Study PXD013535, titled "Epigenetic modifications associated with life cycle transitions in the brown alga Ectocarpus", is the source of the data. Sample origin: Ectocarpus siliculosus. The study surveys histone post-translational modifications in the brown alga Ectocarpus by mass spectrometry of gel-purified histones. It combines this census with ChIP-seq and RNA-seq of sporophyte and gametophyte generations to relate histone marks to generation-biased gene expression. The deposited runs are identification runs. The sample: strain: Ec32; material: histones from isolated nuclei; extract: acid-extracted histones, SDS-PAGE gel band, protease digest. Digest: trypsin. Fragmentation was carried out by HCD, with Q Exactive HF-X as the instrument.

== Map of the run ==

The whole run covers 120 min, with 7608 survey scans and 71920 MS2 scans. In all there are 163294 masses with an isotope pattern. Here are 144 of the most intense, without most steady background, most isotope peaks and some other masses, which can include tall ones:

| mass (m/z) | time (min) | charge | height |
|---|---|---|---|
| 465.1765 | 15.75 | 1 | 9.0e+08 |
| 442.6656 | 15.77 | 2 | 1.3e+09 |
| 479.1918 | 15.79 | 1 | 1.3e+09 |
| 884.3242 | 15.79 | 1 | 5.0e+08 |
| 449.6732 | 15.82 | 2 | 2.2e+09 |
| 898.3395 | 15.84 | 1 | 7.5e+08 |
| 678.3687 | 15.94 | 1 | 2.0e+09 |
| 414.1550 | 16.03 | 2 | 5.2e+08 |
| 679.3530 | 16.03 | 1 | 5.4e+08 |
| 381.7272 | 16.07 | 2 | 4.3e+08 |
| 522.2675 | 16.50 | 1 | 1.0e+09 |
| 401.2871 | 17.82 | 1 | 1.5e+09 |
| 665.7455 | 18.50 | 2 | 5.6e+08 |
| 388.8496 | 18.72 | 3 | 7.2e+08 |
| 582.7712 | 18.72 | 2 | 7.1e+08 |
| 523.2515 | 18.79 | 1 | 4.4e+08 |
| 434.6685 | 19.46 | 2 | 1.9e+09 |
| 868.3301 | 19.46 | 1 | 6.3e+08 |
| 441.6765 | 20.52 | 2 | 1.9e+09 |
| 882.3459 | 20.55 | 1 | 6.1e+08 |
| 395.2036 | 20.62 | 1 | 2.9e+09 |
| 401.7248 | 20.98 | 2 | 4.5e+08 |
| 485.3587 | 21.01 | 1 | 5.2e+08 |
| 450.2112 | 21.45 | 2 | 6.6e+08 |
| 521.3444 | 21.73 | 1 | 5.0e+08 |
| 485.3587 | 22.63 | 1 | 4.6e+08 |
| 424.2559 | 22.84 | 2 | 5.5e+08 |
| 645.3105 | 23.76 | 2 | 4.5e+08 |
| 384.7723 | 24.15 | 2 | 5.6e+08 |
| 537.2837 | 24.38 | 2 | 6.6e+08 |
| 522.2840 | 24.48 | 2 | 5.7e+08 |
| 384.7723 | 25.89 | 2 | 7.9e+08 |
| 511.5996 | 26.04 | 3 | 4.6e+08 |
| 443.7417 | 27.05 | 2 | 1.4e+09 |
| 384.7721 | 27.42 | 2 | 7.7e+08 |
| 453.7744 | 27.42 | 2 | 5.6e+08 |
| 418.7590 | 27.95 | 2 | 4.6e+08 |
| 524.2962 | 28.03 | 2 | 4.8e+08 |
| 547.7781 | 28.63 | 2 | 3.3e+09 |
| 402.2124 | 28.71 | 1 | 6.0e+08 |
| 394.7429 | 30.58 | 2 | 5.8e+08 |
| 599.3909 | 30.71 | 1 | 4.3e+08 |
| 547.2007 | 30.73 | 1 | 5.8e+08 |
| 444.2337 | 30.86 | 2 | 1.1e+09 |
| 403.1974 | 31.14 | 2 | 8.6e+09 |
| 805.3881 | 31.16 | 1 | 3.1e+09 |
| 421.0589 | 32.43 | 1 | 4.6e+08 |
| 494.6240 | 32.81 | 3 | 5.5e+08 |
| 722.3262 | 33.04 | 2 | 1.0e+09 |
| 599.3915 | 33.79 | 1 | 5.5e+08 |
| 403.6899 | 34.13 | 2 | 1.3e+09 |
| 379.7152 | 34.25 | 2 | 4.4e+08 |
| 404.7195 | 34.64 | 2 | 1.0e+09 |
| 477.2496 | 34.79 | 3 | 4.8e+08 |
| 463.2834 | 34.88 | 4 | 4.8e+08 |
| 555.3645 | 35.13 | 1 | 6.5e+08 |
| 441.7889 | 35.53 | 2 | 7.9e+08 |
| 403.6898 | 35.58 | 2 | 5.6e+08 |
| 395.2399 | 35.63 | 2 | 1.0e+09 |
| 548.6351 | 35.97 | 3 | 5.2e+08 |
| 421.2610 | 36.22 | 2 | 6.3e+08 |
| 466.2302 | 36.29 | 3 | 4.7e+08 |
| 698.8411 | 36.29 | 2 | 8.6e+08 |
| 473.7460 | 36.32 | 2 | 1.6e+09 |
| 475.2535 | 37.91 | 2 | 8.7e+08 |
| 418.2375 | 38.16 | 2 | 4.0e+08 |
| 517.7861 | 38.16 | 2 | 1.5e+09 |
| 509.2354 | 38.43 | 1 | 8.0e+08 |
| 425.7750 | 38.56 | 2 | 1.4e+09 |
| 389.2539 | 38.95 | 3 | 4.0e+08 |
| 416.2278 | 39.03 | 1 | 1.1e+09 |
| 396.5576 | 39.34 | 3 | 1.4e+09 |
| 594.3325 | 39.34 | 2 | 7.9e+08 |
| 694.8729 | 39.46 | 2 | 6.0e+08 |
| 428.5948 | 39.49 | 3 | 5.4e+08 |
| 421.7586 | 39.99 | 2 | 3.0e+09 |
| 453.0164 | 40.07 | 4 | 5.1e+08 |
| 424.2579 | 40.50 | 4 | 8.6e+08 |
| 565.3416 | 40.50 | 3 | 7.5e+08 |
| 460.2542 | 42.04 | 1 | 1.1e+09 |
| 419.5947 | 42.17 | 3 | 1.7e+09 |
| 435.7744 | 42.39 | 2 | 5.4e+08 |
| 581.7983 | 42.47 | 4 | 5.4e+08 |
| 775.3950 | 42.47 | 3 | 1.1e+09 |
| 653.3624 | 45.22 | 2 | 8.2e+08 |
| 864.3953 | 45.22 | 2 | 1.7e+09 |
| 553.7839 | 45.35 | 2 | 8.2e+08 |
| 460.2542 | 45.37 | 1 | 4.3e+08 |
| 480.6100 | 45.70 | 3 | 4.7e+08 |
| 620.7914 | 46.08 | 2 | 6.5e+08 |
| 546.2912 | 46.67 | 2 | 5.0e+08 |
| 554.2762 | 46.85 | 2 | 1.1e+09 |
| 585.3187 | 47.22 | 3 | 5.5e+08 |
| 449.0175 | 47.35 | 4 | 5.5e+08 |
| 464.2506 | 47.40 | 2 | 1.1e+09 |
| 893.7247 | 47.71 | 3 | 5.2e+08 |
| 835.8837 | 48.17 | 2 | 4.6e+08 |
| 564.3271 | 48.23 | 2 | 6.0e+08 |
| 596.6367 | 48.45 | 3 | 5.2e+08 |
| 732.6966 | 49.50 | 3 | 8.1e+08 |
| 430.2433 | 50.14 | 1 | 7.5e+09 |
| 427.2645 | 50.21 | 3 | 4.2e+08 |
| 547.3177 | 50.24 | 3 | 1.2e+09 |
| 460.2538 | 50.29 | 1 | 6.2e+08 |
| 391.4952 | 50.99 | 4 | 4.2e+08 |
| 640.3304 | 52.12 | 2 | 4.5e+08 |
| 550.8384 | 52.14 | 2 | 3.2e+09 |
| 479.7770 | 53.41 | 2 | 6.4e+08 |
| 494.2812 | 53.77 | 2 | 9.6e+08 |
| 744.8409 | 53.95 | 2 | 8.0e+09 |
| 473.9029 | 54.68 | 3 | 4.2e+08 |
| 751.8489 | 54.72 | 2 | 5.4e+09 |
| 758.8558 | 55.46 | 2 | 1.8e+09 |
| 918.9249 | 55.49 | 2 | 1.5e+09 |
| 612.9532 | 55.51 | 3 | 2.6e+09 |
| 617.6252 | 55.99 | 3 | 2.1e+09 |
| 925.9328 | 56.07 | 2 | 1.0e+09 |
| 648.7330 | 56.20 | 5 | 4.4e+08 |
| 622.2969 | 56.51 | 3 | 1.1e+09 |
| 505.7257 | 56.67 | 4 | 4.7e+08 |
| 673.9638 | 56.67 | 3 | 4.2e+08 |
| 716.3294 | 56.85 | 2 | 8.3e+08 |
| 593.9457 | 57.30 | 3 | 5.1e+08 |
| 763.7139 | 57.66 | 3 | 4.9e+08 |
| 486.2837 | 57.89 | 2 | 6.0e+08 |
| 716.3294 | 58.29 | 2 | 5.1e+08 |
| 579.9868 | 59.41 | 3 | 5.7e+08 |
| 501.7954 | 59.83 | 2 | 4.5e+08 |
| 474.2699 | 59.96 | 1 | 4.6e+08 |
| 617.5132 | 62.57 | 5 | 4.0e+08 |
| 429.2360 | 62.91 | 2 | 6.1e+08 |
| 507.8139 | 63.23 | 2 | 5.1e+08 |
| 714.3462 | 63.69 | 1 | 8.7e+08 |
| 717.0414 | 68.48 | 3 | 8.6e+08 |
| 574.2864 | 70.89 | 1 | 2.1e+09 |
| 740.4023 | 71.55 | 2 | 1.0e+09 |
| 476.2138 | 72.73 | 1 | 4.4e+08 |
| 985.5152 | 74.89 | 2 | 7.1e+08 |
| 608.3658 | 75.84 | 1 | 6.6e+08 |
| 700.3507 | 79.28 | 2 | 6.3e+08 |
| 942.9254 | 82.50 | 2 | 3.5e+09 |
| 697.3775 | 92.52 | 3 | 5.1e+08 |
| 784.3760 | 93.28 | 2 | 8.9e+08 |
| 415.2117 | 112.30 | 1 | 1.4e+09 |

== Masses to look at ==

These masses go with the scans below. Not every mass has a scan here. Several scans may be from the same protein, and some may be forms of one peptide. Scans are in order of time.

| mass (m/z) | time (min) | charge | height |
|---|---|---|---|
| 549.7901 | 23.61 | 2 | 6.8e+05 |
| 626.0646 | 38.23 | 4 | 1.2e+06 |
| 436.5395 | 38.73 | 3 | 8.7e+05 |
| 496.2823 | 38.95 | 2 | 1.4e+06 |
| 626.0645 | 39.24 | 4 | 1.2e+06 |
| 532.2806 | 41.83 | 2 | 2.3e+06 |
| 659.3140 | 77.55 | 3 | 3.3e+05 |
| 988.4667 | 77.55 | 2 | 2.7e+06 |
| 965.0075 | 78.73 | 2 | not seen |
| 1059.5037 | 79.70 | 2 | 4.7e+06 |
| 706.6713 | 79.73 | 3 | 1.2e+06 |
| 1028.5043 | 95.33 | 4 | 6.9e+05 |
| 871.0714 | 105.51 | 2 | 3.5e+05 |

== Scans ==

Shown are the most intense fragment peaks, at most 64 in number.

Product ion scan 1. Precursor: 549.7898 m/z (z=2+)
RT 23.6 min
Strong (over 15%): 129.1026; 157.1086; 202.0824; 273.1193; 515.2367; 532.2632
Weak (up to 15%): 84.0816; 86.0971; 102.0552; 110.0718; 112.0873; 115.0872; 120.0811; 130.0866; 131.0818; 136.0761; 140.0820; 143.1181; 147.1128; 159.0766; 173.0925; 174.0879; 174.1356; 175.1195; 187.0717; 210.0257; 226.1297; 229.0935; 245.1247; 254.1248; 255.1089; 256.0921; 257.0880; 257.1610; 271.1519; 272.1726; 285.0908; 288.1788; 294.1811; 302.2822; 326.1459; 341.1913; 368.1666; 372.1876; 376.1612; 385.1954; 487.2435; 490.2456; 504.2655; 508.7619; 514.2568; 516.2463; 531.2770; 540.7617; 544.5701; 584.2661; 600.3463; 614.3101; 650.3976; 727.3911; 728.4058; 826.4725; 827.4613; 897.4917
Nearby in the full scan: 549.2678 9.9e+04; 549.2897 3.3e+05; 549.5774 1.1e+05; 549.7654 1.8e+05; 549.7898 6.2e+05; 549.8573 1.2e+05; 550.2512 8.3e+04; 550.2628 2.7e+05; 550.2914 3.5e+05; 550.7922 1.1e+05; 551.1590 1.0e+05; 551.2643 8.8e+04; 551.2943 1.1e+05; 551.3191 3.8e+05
Annotated peaks: y1 +K at 147.1128; y3 +GH at 341.1913; y4 +C(+71.04) at 515.2367; y5 +V at 614.3101; y6 +L at 727.3911; y7 +V at 826.4725; y8 +A at 897.4917; b2 +NS at 202.0824; b3 +A at 273.1193; b4 +V at 372.1876; y1-H2O at 129.1026; y1-NH3 at 130.0866; b3-H2O at 255.1089; b3-NH3 at 256.0921; a2 at 174.0879; a3 at 245.1247; Imm-K-NH3 at 84.0816; Imm-L/I at 86.0971; Imm-H at 110.0718
Candidate sequences:
* NSAVLVC(+71.04)GHK: strong, 90%

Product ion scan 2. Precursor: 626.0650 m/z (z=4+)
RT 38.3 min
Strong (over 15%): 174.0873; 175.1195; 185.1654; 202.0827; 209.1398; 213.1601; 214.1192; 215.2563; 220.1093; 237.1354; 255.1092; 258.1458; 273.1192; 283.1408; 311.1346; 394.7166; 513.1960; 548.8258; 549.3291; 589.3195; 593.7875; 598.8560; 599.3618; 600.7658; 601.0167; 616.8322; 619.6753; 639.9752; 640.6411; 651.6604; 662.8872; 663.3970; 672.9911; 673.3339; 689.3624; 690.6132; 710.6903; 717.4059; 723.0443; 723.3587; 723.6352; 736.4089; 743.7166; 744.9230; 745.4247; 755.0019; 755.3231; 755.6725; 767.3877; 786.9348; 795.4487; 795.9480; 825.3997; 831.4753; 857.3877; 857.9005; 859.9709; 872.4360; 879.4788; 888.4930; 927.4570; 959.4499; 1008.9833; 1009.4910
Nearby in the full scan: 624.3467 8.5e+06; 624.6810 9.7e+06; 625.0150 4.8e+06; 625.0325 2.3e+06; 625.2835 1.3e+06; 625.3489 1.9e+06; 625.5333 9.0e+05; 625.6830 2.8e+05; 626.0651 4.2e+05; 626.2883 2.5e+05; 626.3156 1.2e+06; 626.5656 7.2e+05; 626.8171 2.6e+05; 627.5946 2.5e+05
Annotated peaks: y5 at 589.3195; y6 +K at 717.4059; y16²⁺ at 959.4499; y16³⁺ at 639.9752; y17²⁺ +V at 1008.9833; y17³⁺ at 672.9911; y18³⁺ +L at 710.6903; y19³⁺ +V at 743.7166; y20³⁺ +A at 767.3877; b2 +NS at 202.0827; b3 +A at 273.1192; y2-H2O at 258.1458; y16-CH4SO²⁺ at 927.4570; b3-H2O at 255.1092; a2 at 174.0873; y17²⁺ iso1 at 1009.4910
Candidate sequences:
* NSAVLVC(+57.02)GHK(+14.02)EM(+15.99)AEEVKEIAEK: moderate, 75%
* NSAVLVC(+57.02)GHKEM(+15.99)AEEVK(+14.02)EIAEK: very weak, 15%

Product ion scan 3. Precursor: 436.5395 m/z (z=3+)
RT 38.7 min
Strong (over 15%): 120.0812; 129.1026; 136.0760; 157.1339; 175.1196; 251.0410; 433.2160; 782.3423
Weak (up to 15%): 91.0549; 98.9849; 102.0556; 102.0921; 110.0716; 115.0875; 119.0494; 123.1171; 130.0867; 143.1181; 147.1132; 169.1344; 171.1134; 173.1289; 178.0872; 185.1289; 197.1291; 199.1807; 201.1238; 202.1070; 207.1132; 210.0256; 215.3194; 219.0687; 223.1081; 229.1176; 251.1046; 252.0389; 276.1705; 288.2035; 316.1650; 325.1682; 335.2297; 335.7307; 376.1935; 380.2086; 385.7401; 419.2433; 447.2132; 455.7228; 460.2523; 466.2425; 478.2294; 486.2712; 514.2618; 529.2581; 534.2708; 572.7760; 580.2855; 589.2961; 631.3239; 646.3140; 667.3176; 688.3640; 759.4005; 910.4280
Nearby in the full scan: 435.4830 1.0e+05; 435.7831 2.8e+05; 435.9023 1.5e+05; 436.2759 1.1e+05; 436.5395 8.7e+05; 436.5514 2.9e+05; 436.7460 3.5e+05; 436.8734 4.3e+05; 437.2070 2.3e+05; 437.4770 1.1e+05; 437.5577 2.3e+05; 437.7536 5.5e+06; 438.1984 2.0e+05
Annotated peaks: y1 +R at 175.1196; y3 +NS at 376.1935; y4 +G at 433.2160; y5 +F at 580.2855; y6 +S at 667.3176; y7 +D at 782.3423; y8 +K at 910.4280; y8²⁺ at 455.7228; y9²⁺ +F at 529.2581; y10²⁺ +S at 572.7760; b2 +YS at 251.1046; y8-NH3²⁺ at 447.2132; a2 at 223.1081; internal FK at 276.1705; internal SFKD at 478.2294; Imm-F at 120.0812; Imm-Y at 136.0760
Candidate sequences:
* YSFKDSFGNSR: very strong, 99%

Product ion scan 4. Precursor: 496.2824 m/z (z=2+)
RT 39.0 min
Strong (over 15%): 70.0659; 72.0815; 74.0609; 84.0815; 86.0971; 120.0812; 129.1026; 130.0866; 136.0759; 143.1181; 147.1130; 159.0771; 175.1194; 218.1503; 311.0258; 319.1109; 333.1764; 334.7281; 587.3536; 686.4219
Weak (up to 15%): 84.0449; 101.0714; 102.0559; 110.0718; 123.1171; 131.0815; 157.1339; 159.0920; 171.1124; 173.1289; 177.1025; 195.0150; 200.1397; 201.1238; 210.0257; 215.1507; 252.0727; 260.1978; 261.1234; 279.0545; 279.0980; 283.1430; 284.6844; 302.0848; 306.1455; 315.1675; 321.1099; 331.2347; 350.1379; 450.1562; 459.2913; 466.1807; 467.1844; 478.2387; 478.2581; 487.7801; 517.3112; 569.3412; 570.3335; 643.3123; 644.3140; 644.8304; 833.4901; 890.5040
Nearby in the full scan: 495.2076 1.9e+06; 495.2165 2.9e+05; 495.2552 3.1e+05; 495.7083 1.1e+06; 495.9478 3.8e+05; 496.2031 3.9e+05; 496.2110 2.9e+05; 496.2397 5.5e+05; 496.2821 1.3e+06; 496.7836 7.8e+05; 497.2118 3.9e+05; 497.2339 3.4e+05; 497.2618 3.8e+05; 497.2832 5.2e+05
Annotated peaks: y1 +K at 147.1130; y2 +I at 260.1978; y3 +A at 331.2347; y4 +Q at 459.2913; y5 +Q at 587.3536; y6 +V at 686.4219; y7 +F at 833.4901; y8 +G at 890.5040; b2 +TG at 159.0771; b3 +F at 306.1455; y1-H2O at 129.1026; y1-NH3 at 130.0866; a1 at 74.0609; a2 at 131.0815; Imm-V at 72.0815; Imm-Q-NH3 at 84.0449; Imm-K-NH3 at 84.0815; Imm-L/I at 86.0971; Imm-Q at 101.0714; Imm-F at 120.0812
Candidate sequences:
* TGFVQQAIK: very strong, 99%

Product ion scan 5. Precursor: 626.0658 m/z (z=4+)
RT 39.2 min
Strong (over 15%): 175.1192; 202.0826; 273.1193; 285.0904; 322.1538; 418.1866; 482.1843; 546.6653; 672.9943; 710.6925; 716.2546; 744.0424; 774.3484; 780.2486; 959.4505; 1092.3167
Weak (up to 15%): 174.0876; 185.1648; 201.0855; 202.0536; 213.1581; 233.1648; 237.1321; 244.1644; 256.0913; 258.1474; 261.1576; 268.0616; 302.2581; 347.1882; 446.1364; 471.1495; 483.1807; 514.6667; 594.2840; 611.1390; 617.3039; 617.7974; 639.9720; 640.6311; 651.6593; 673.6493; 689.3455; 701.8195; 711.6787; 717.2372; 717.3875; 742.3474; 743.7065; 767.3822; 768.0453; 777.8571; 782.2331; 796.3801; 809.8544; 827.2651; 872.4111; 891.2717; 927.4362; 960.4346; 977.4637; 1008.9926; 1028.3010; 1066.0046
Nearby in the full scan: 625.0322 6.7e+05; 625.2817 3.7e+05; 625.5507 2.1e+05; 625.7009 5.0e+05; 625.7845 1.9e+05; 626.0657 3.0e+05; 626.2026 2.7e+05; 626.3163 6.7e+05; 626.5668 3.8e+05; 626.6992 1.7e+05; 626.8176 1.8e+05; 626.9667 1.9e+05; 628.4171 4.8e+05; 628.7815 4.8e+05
Annotated peaks: y3 +AEK at 347.1882; y16²⁺ at 959.4505; y16³⁺ at 639.9720; y17²⁺ +V at 1008.9926; y17³⁺ at 672.9943; y18³⁺ +L at 710.6925; y19³⁺ +V at 743.7065; y20³⁺ +A at 767.3822; b2 +NS at 202.0826; b3 +A at 273.1193; y2-H2O at 258.1474; b3-NH3 at 256.0913; a2 at 174.0876; y19³⁺ iso1 at 744.0424
Candidate sequences:
* NSAVLVC(+57.02)GHKEM(+15.99)AEEVK(+14.02)EIAEK: very weak, 20%
* NSAVLVC(+57.02)GHK(+14.02)EM(+15.99)AEEVKEIAEK: very weak, 20%

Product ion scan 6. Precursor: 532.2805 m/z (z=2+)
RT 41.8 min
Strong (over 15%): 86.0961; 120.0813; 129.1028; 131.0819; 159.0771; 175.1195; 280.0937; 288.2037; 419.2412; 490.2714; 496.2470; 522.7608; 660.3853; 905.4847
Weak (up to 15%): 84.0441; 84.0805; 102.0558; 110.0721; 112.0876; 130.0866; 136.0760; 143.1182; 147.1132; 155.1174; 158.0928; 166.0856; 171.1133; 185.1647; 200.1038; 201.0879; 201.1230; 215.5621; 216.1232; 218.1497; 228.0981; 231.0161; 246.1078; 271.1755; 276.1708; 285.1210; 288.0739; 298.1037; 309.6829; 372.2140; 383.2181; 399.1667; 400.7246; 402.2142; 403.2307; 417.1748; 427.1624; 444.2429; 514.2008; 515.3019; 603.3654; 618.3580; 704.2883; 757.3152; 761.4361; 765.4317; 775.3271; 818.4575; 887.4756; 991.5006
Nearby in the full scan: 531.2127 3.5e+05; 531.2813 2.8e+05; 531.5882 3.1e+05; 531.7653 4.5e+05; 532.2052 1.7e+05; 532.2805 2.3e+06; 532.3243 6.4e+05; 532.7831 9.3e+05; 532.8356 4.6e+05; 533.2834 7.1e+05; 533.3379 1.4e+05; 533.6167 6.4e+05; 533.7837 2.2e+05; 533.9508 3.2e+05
Annotated peaks: y1 +R at 175.1195; y3 +PF at 419.2412; y4 +A at 490.2714; y5 +I at 603.3654; y6 +G at 660.3853; y7 +T at 761.4361; y8 +G at 818.4575; y9 +S at 905.4847; b2 +SA at 159.0771; b3 +S at 246.1078; y1-NH3 at 158.0928; y3-NH3 at 402.2142; y7-H2O²⁺ at 372.2140; y8-H2O²⁺ at 400.7246; y9-H2O at 887.4756; y9-H2O²⁺ at 444.2429; b3-H2O at 228.0981; b4-H2O at 285.1210; a2 at 131.0819; internal GI-CO at 143.1182; internal GI at 171.1133; Imm-L/I at 86.0961; Imm-R-NH3 at 112.0876; Imm-F at 120.0813
Candidate sequences:
* SASGTGIAPFR: very strong, 99%

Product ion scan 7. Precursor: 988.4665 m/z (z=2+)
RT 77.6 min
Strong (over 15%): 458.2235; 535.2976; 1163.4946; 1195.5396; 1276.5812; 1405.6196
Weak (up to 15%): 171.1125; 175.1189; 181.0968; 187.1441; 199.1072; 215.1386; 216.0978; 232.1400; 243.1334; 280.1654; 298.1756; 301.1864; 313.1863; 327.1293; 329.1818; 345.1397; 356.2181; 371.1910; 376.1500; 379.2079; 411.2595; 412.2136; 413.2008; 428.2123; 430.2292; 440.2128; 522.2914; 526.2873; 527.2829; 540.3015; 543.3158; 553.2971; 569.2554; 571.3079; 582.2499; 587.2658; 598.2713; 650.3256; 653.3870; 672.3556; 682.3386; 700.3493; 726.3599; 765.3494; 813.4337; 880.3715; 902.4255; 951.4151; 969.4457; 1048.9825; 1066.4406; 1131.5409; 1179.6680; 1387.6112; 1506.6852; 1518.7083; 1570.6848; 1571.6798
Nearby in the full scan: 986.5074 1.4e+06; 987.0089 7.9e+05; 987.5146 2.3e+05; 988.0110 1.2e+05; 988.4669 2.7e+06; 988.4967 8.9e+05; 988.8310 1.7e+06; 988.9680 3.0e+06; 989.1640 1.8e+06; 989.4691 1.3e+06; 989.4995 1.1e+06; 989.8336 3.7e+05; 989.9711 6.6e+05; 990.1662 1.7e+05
Annotated peaks: y1 +R at 175.1189; y2 +G at 232.1400; y3 +F at 379.2079; y5 +GV at 535.2976; y6 +D at 650.3256; y7 +D at 765.3494; y8 +D at 880.3715; y9 +A at 951.4151; y10 +D at 1066.4406; y11 +P at 1163.4946; y11²⁺ at 582.2499; y12 +L at 1276.5812; y13 +E at 1405.6196; y14 +L at 1518.7083; b2 +IE at 243.1334; b5 +SGA at 458.2235; b6 +L at 571.3079; b7 +E at 700.3493; b8 +L at 813.4337; y13-H2O at 1387.6112; b5-H2O at 440.2128; b6-H2O at 553.2971; b7-H2O at 682.3386; a2 at 215.1386; a5 at 430.2292; a6 at 543.3158; a7 at 672.3556; internal SGA at 216.0978; internal SGAL at 329.1818; internal ESGA at 345.1397; internal LEL at 356.2181; internal GALE at 371.1910
Candidate sequences:
* IESGALELPDADDDGVFGR: very strong, 99%

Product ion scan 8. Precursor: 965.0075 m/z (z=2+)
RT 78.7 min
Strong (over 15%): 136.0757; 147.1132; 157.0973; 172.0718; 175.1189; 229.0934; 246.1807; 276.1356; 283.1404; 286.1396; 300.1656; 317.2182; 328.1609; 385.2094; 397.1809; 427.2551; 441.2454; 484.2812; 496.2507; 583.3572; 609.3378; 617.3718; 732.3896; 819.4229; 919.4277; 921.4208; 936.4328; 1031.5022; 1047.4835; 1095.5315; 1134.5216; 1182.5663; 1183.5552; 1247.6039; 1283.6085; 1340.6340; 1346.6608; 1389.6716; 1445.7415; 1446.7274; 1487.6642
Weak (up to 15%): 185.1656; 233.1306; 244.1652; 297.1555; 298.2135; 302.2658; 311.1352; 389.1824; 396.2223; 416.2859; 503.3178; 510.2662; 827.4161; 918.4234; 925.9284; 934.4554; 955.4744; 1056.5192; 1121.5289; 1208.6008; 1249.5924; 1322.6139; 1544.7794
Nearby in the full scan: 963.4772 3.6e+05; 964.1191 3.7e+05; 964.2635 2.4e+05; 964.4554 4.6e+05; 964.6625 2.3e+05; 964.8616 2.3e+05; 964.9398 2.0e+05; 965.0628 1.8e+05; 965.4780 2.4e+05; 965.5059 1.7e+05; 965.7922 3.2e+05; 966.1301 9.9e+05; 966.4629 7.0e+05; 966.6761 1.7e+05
Annotated peaks: y1 +R at 175.1189; y8 at 919.4277; y9 +Q at 1047.4835; y10 +S at 1134.5216; y11 +L at 1247.6039; y12 +V at 1346.6608; y13 +V at 1445.7415; b2 +GV at 157.0973; b3 +E at 286.1396; b4 +V at 385.2094; b5 +V at 484.2812; internal VVV at 298.2135; internal VEVV at 427.2551
Candidate sequences:
* GVEVVVVLSQPSESWTGR: very strong, 99%

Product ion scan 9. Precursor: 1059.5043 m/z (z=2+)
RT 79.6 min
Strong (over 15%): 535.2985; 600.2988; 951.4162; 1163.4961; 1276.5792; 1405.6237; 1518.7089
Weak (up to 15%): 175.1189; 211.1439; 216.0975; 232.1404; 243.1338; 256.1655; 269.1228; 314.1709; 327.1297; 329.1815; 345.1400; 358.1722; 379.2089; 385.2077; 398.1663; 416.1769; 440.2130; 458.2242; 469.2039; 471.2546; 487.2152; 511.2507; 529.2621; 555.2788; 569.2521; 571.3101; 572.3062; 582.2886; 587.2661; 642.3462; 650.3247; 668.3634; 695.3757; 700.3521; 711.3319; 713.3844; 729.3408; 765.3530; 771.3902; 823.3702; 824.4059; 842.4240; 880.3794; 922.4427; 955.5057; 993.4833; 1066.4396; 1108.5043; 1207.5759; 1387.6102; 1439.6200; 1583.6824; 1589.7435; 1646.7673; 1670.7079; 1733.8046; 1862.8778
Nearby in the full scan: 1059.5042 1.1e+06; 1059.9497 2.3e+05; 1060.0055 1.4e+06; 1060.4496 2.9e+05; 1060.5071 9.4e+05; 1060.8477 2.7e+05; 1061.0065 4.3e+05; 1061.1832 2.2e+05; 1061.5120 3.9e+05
Compared with scan 7, this peptide measures about 142.08 Da heavier. The peaks in common include that scan's y7, y8, y9, y10, y11, y12, y13 and y14. Shifted by that mass: scan 7's b2 to 385.2077 (b4 here), b5 to 600.2988 (b7 here), b6 to 713.3844 (b8 here), b7 to 842.4240 (b9 here), b8 to 955.5057 (b10 here).
Annotated peaks: y1 +R at 175.1189; y2 +G at 232.1404; y3 +F at 379.2089; y5 +GV at 535.2985; y6 +D at 650.3247; y7 +D at 765.3530; y8 +D at 880.3794; y9 +A at 951.4162; y10 +D at 1066.4396; y11 +P at 1163.4961; y12 +L at 1276.5792; y13 +E at 1405.6237; y14 +L at 1518.7089; y15 +A at 1589.7435; y16 +G at 1646.7673; y17 +S at 1733.8046; b3 +AAI at 256.1655; b4 +E at 385.2077; b6 +SG at 529.2621; b7 +A at 600.2988; b8 +L at 713.3844; b9 +E at 842.4240; b10 +L at 955.5057; y13-H2O at 1387.6102; b6-H2O at 511.2507; b7-H2O at 582.2886; b8-H2O at 695.3757; a7 at 572.3062; internal LP at 211.1439; internal SGA at 216.0975; internal IE at 243.1338; internal AIE at 314.1709; internal SGAL at 329.1815; internal ESGA at 345.1400
Candidate sequences:
* AAIESGALELPDADDDGVFGR: very strong, 99%

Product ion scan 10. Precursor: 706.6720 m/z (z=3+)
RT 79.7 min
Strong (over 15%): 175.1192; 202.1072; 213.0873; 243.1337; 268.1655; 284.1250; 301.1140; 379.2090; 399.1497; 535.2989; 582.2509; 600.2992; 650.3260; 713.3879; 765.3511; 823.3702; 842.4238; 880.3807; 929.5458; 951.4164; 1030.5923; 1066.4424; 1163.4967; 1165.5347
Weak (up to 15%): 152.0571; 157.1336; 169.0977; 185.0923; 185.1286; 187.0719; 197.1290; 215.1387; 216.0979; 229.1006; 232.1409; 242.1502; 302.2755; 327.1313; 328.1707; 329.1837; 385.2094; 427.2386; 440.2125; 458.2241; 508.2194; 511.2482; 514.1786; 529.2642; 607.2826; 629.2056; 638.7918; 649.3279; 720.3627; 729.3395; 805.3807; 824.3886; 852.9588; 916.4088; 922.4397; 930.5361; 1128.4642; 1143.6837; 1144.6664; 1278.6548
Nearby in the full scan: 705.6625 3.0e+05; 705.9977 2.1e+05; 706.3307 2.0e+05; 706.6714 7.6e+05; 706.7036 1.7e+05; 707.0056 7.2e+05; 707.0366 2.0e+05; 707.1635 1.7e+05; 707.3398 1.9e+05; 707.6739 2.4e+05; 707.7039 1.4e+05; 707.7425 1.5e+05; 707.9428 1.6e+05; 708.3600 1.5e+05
Same neutral mass as scan 9, at another charge and at about the same time. The peaks in common include scan 9's y3, y5, y6, y7, y8, y9, y10 and y11.
Annotated peaks: y1 +R at 175.1192; y2 +G at 232.1409; y3 +F at 379.2090; y5 +GV at 535.2989; y6 +D at 650.3260; y7 +D at 765.3511; y8 +D at 880.3807; y9 +A at 951.4164; y10 +D at 1066.4424; y11 +P at 1163.4967; y11²⁺ at 582.2509; y12²⁺ +L at 638.7918; b4 at 385.2094; b6 +SG at 529.2642; b7 +A at 600.2992; b8 +L at 713.3879; b9 +E at 842.4238; b6-H2O at 511.2482; internal AI-CO at 157.1336; internal PD-CO at 185.0923; internal AI at 185.1286; internal DA at 187.0719; internal PD at 213.0873; internal IE-CO at 215.1387; internal SGA at 216.0979; internal GAL at 242.1502; internal IE at 243.1337; internal PDA at 284.1250; internal SGAL at 329.1837; internal PDAD at 399.1497; internal PDADD at 514.1786; internal PDADDD at 629.2056
Candidate sequences:
* AAIESGALELPDADDDGVFGR: very strong, 99%

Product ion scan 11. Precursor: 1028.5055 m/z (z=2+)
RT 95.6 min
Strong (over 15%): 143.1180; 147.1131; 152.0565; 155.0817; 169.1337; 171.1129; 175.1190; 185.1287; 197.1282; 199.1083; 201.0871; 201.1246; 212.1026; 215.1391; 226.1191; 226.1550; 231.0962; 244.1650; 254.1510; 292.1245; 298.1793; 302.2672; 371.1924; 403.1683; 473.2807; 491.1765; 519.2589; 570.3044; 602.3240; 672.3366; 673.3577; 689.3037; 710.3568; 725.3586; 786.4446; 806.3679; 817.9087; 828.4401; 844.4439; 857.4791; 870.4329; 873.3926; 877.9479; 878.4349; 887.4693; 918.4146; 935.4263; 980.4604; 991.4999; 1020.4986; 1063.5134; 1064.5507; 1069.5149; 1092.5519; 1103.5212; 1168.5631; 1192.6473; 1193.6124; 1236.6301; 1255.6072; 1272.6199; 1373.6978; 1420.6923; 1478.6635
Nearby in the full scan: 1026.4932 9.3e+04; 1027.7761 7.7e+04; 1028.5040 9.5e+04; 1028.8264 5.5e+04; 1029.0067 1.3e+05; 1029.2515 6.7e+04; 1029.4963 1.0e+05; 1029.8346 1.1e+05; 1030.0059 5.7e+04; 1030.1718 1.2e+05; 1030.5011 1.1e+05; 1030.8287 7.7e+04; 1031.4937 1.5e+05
Annotated peaks: none made
Candidate sequences: unknown

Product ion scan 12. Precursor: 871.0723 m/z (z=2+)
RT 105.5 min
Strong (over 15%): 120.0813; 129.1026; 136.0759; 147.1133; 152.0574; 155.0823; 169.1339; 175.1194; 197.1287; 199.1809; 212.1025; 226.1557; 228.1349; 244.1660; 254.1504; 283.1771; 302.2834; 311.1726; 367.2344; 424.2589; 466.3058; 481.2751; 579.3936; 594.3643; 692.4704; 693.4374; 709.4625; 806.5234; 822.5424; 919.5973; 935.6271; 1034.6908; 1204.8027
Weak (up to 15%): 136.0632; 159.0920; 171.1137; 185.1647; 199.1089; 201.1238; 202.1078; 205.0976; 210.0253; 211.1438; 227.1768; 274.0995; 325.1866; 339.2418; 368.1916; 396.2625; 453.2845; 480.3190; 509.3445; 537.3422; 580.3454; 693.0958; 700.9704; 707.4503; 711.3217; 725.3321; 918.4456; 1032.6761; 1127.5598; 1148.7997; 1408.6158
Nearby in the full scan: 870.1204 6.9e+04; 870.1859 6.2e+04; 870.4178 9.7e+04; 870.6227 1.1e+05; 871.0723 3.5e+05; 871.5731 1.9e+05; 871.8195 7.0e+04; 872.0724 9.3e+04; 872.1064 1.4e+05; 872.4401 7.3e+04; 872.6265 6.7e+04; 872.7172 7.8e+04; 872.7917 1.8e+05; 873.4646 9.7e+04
Annotated peaks: y1 +K at 147.1133; y2 +P at 244.1660; y7 at 709.4625; y8 +L at 822.5424; y9 +L at 935.6271; y10 +V at 1034.6908; y12 +GL at 1204.8027; y14²⁺ +PV at 700.9704; b2 +LL at 227.1768; b6 at 537.3422; b7 +G at 594.3643; b8 +L at 707.4503; b9 +V at 806.5234; b10 +L at 919.5973; b11 +L at 1032.6761; y1-H2O at 129.1026; y2-H2O at 226.1557; y10-NH3²⁺ at 509.3445; a2 at 199.1809; internal GGP at 212.1025; internal LGG at 228.1349; internal GPV at 254.1504; internal GGPV at 311.1726; internal LGGP at 325.1866; internal PVGL at 367.2344; internal PVGLV at 466.3058
Candidate sequences:
* LLGGPVGLVLLPGVLVPK: very strong, 99%

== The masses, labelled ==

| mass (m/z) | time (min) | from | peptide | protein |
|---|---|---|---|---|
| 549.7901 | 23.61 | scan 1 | NSAVLVC(+71.04)GHK | Oxidoreductase FAD/NAD(P)-binding domain-containing protein (D7FWK8) |
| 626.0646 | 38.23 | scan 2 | NSAVLVC(+57.02)GHK(+14.02)EM(+15.99)AEEVKEIAEK (site uncertain) | Oxidoreductase FAD/NAD(P)-binding domain-containing protein (D7FWK8) |
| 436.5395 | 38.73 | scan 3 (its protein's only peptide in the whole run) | YSFKDSFGNSR | Uncharacterized protein (D8LQM0) (rests on one peptide) |
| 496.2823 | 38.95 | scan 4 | TGFVQQAIK | Oxidoreductase FAD/NAD(P)-binding domain-containing protein (D7FWK8) |
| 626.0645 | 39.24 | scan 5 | NSAVLVC(+57.02)GHKEM(+15.99)AEEVK(+14.02)EIAEK (only a guess) | Oxidoreductase FAD/NAD(P)-binding domain-containing protein (D7FWK8), if the peptide is right |
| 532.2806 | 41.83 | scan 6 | SASGTGIAPFR | Oxidoreductase FAD/NAD(P)-binding domain-containing protein (D7FWK8) |
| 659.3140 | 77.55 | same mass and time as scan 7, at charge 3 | IESGALELPDADDDGVFGR | Oxidoreductase FAD/NAD(P)-binding domain-containing protein (D7FWK8) |
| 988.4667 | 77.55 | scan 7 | IESGALELPDADDDGVFGR | Oxidoreductase FAD/NAD(P)-binding domain-containing protein (D7FWK8) |
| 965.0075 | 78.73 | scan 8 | GVEVVVVLSQPSESWTGR | Oxidoreductase FAD/NAD(P)-binding domain-containing protein (D7FWK8) |
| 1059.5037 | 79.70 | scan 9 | AAIESGALELPDADDDGVFGR | Oxidoreductase FAD/NAD(P)-binding domain-containing protein (D7FWK8) |
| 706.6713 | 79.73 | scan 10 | AAIESGALELPDADDDGVFGR | Oxidoreductase FAD/NAD(P)-binding domain-containing protein (D7FWK8) |
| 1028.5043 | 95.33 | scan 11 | not assigned | - |
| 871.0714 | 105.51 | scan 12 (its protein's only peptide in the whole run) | LLGGPVGLVLLPGVLVPK | Thiol-disulphide oxidoreductase DCC (D7FVA6) (rests on one peptide) |

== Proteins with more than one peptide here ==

- Scans 1, 2, 4, 6, 7, 8, 9 and 10: 7 peptides of Oxidoreductase FAD/NAD(P)-binding domain-containing protein (Esi_0308_0003, D7FWK8). These scans cover residues 190-221, 248-274 and 283-304 of its 316 residues. Scan 5 may belong here too.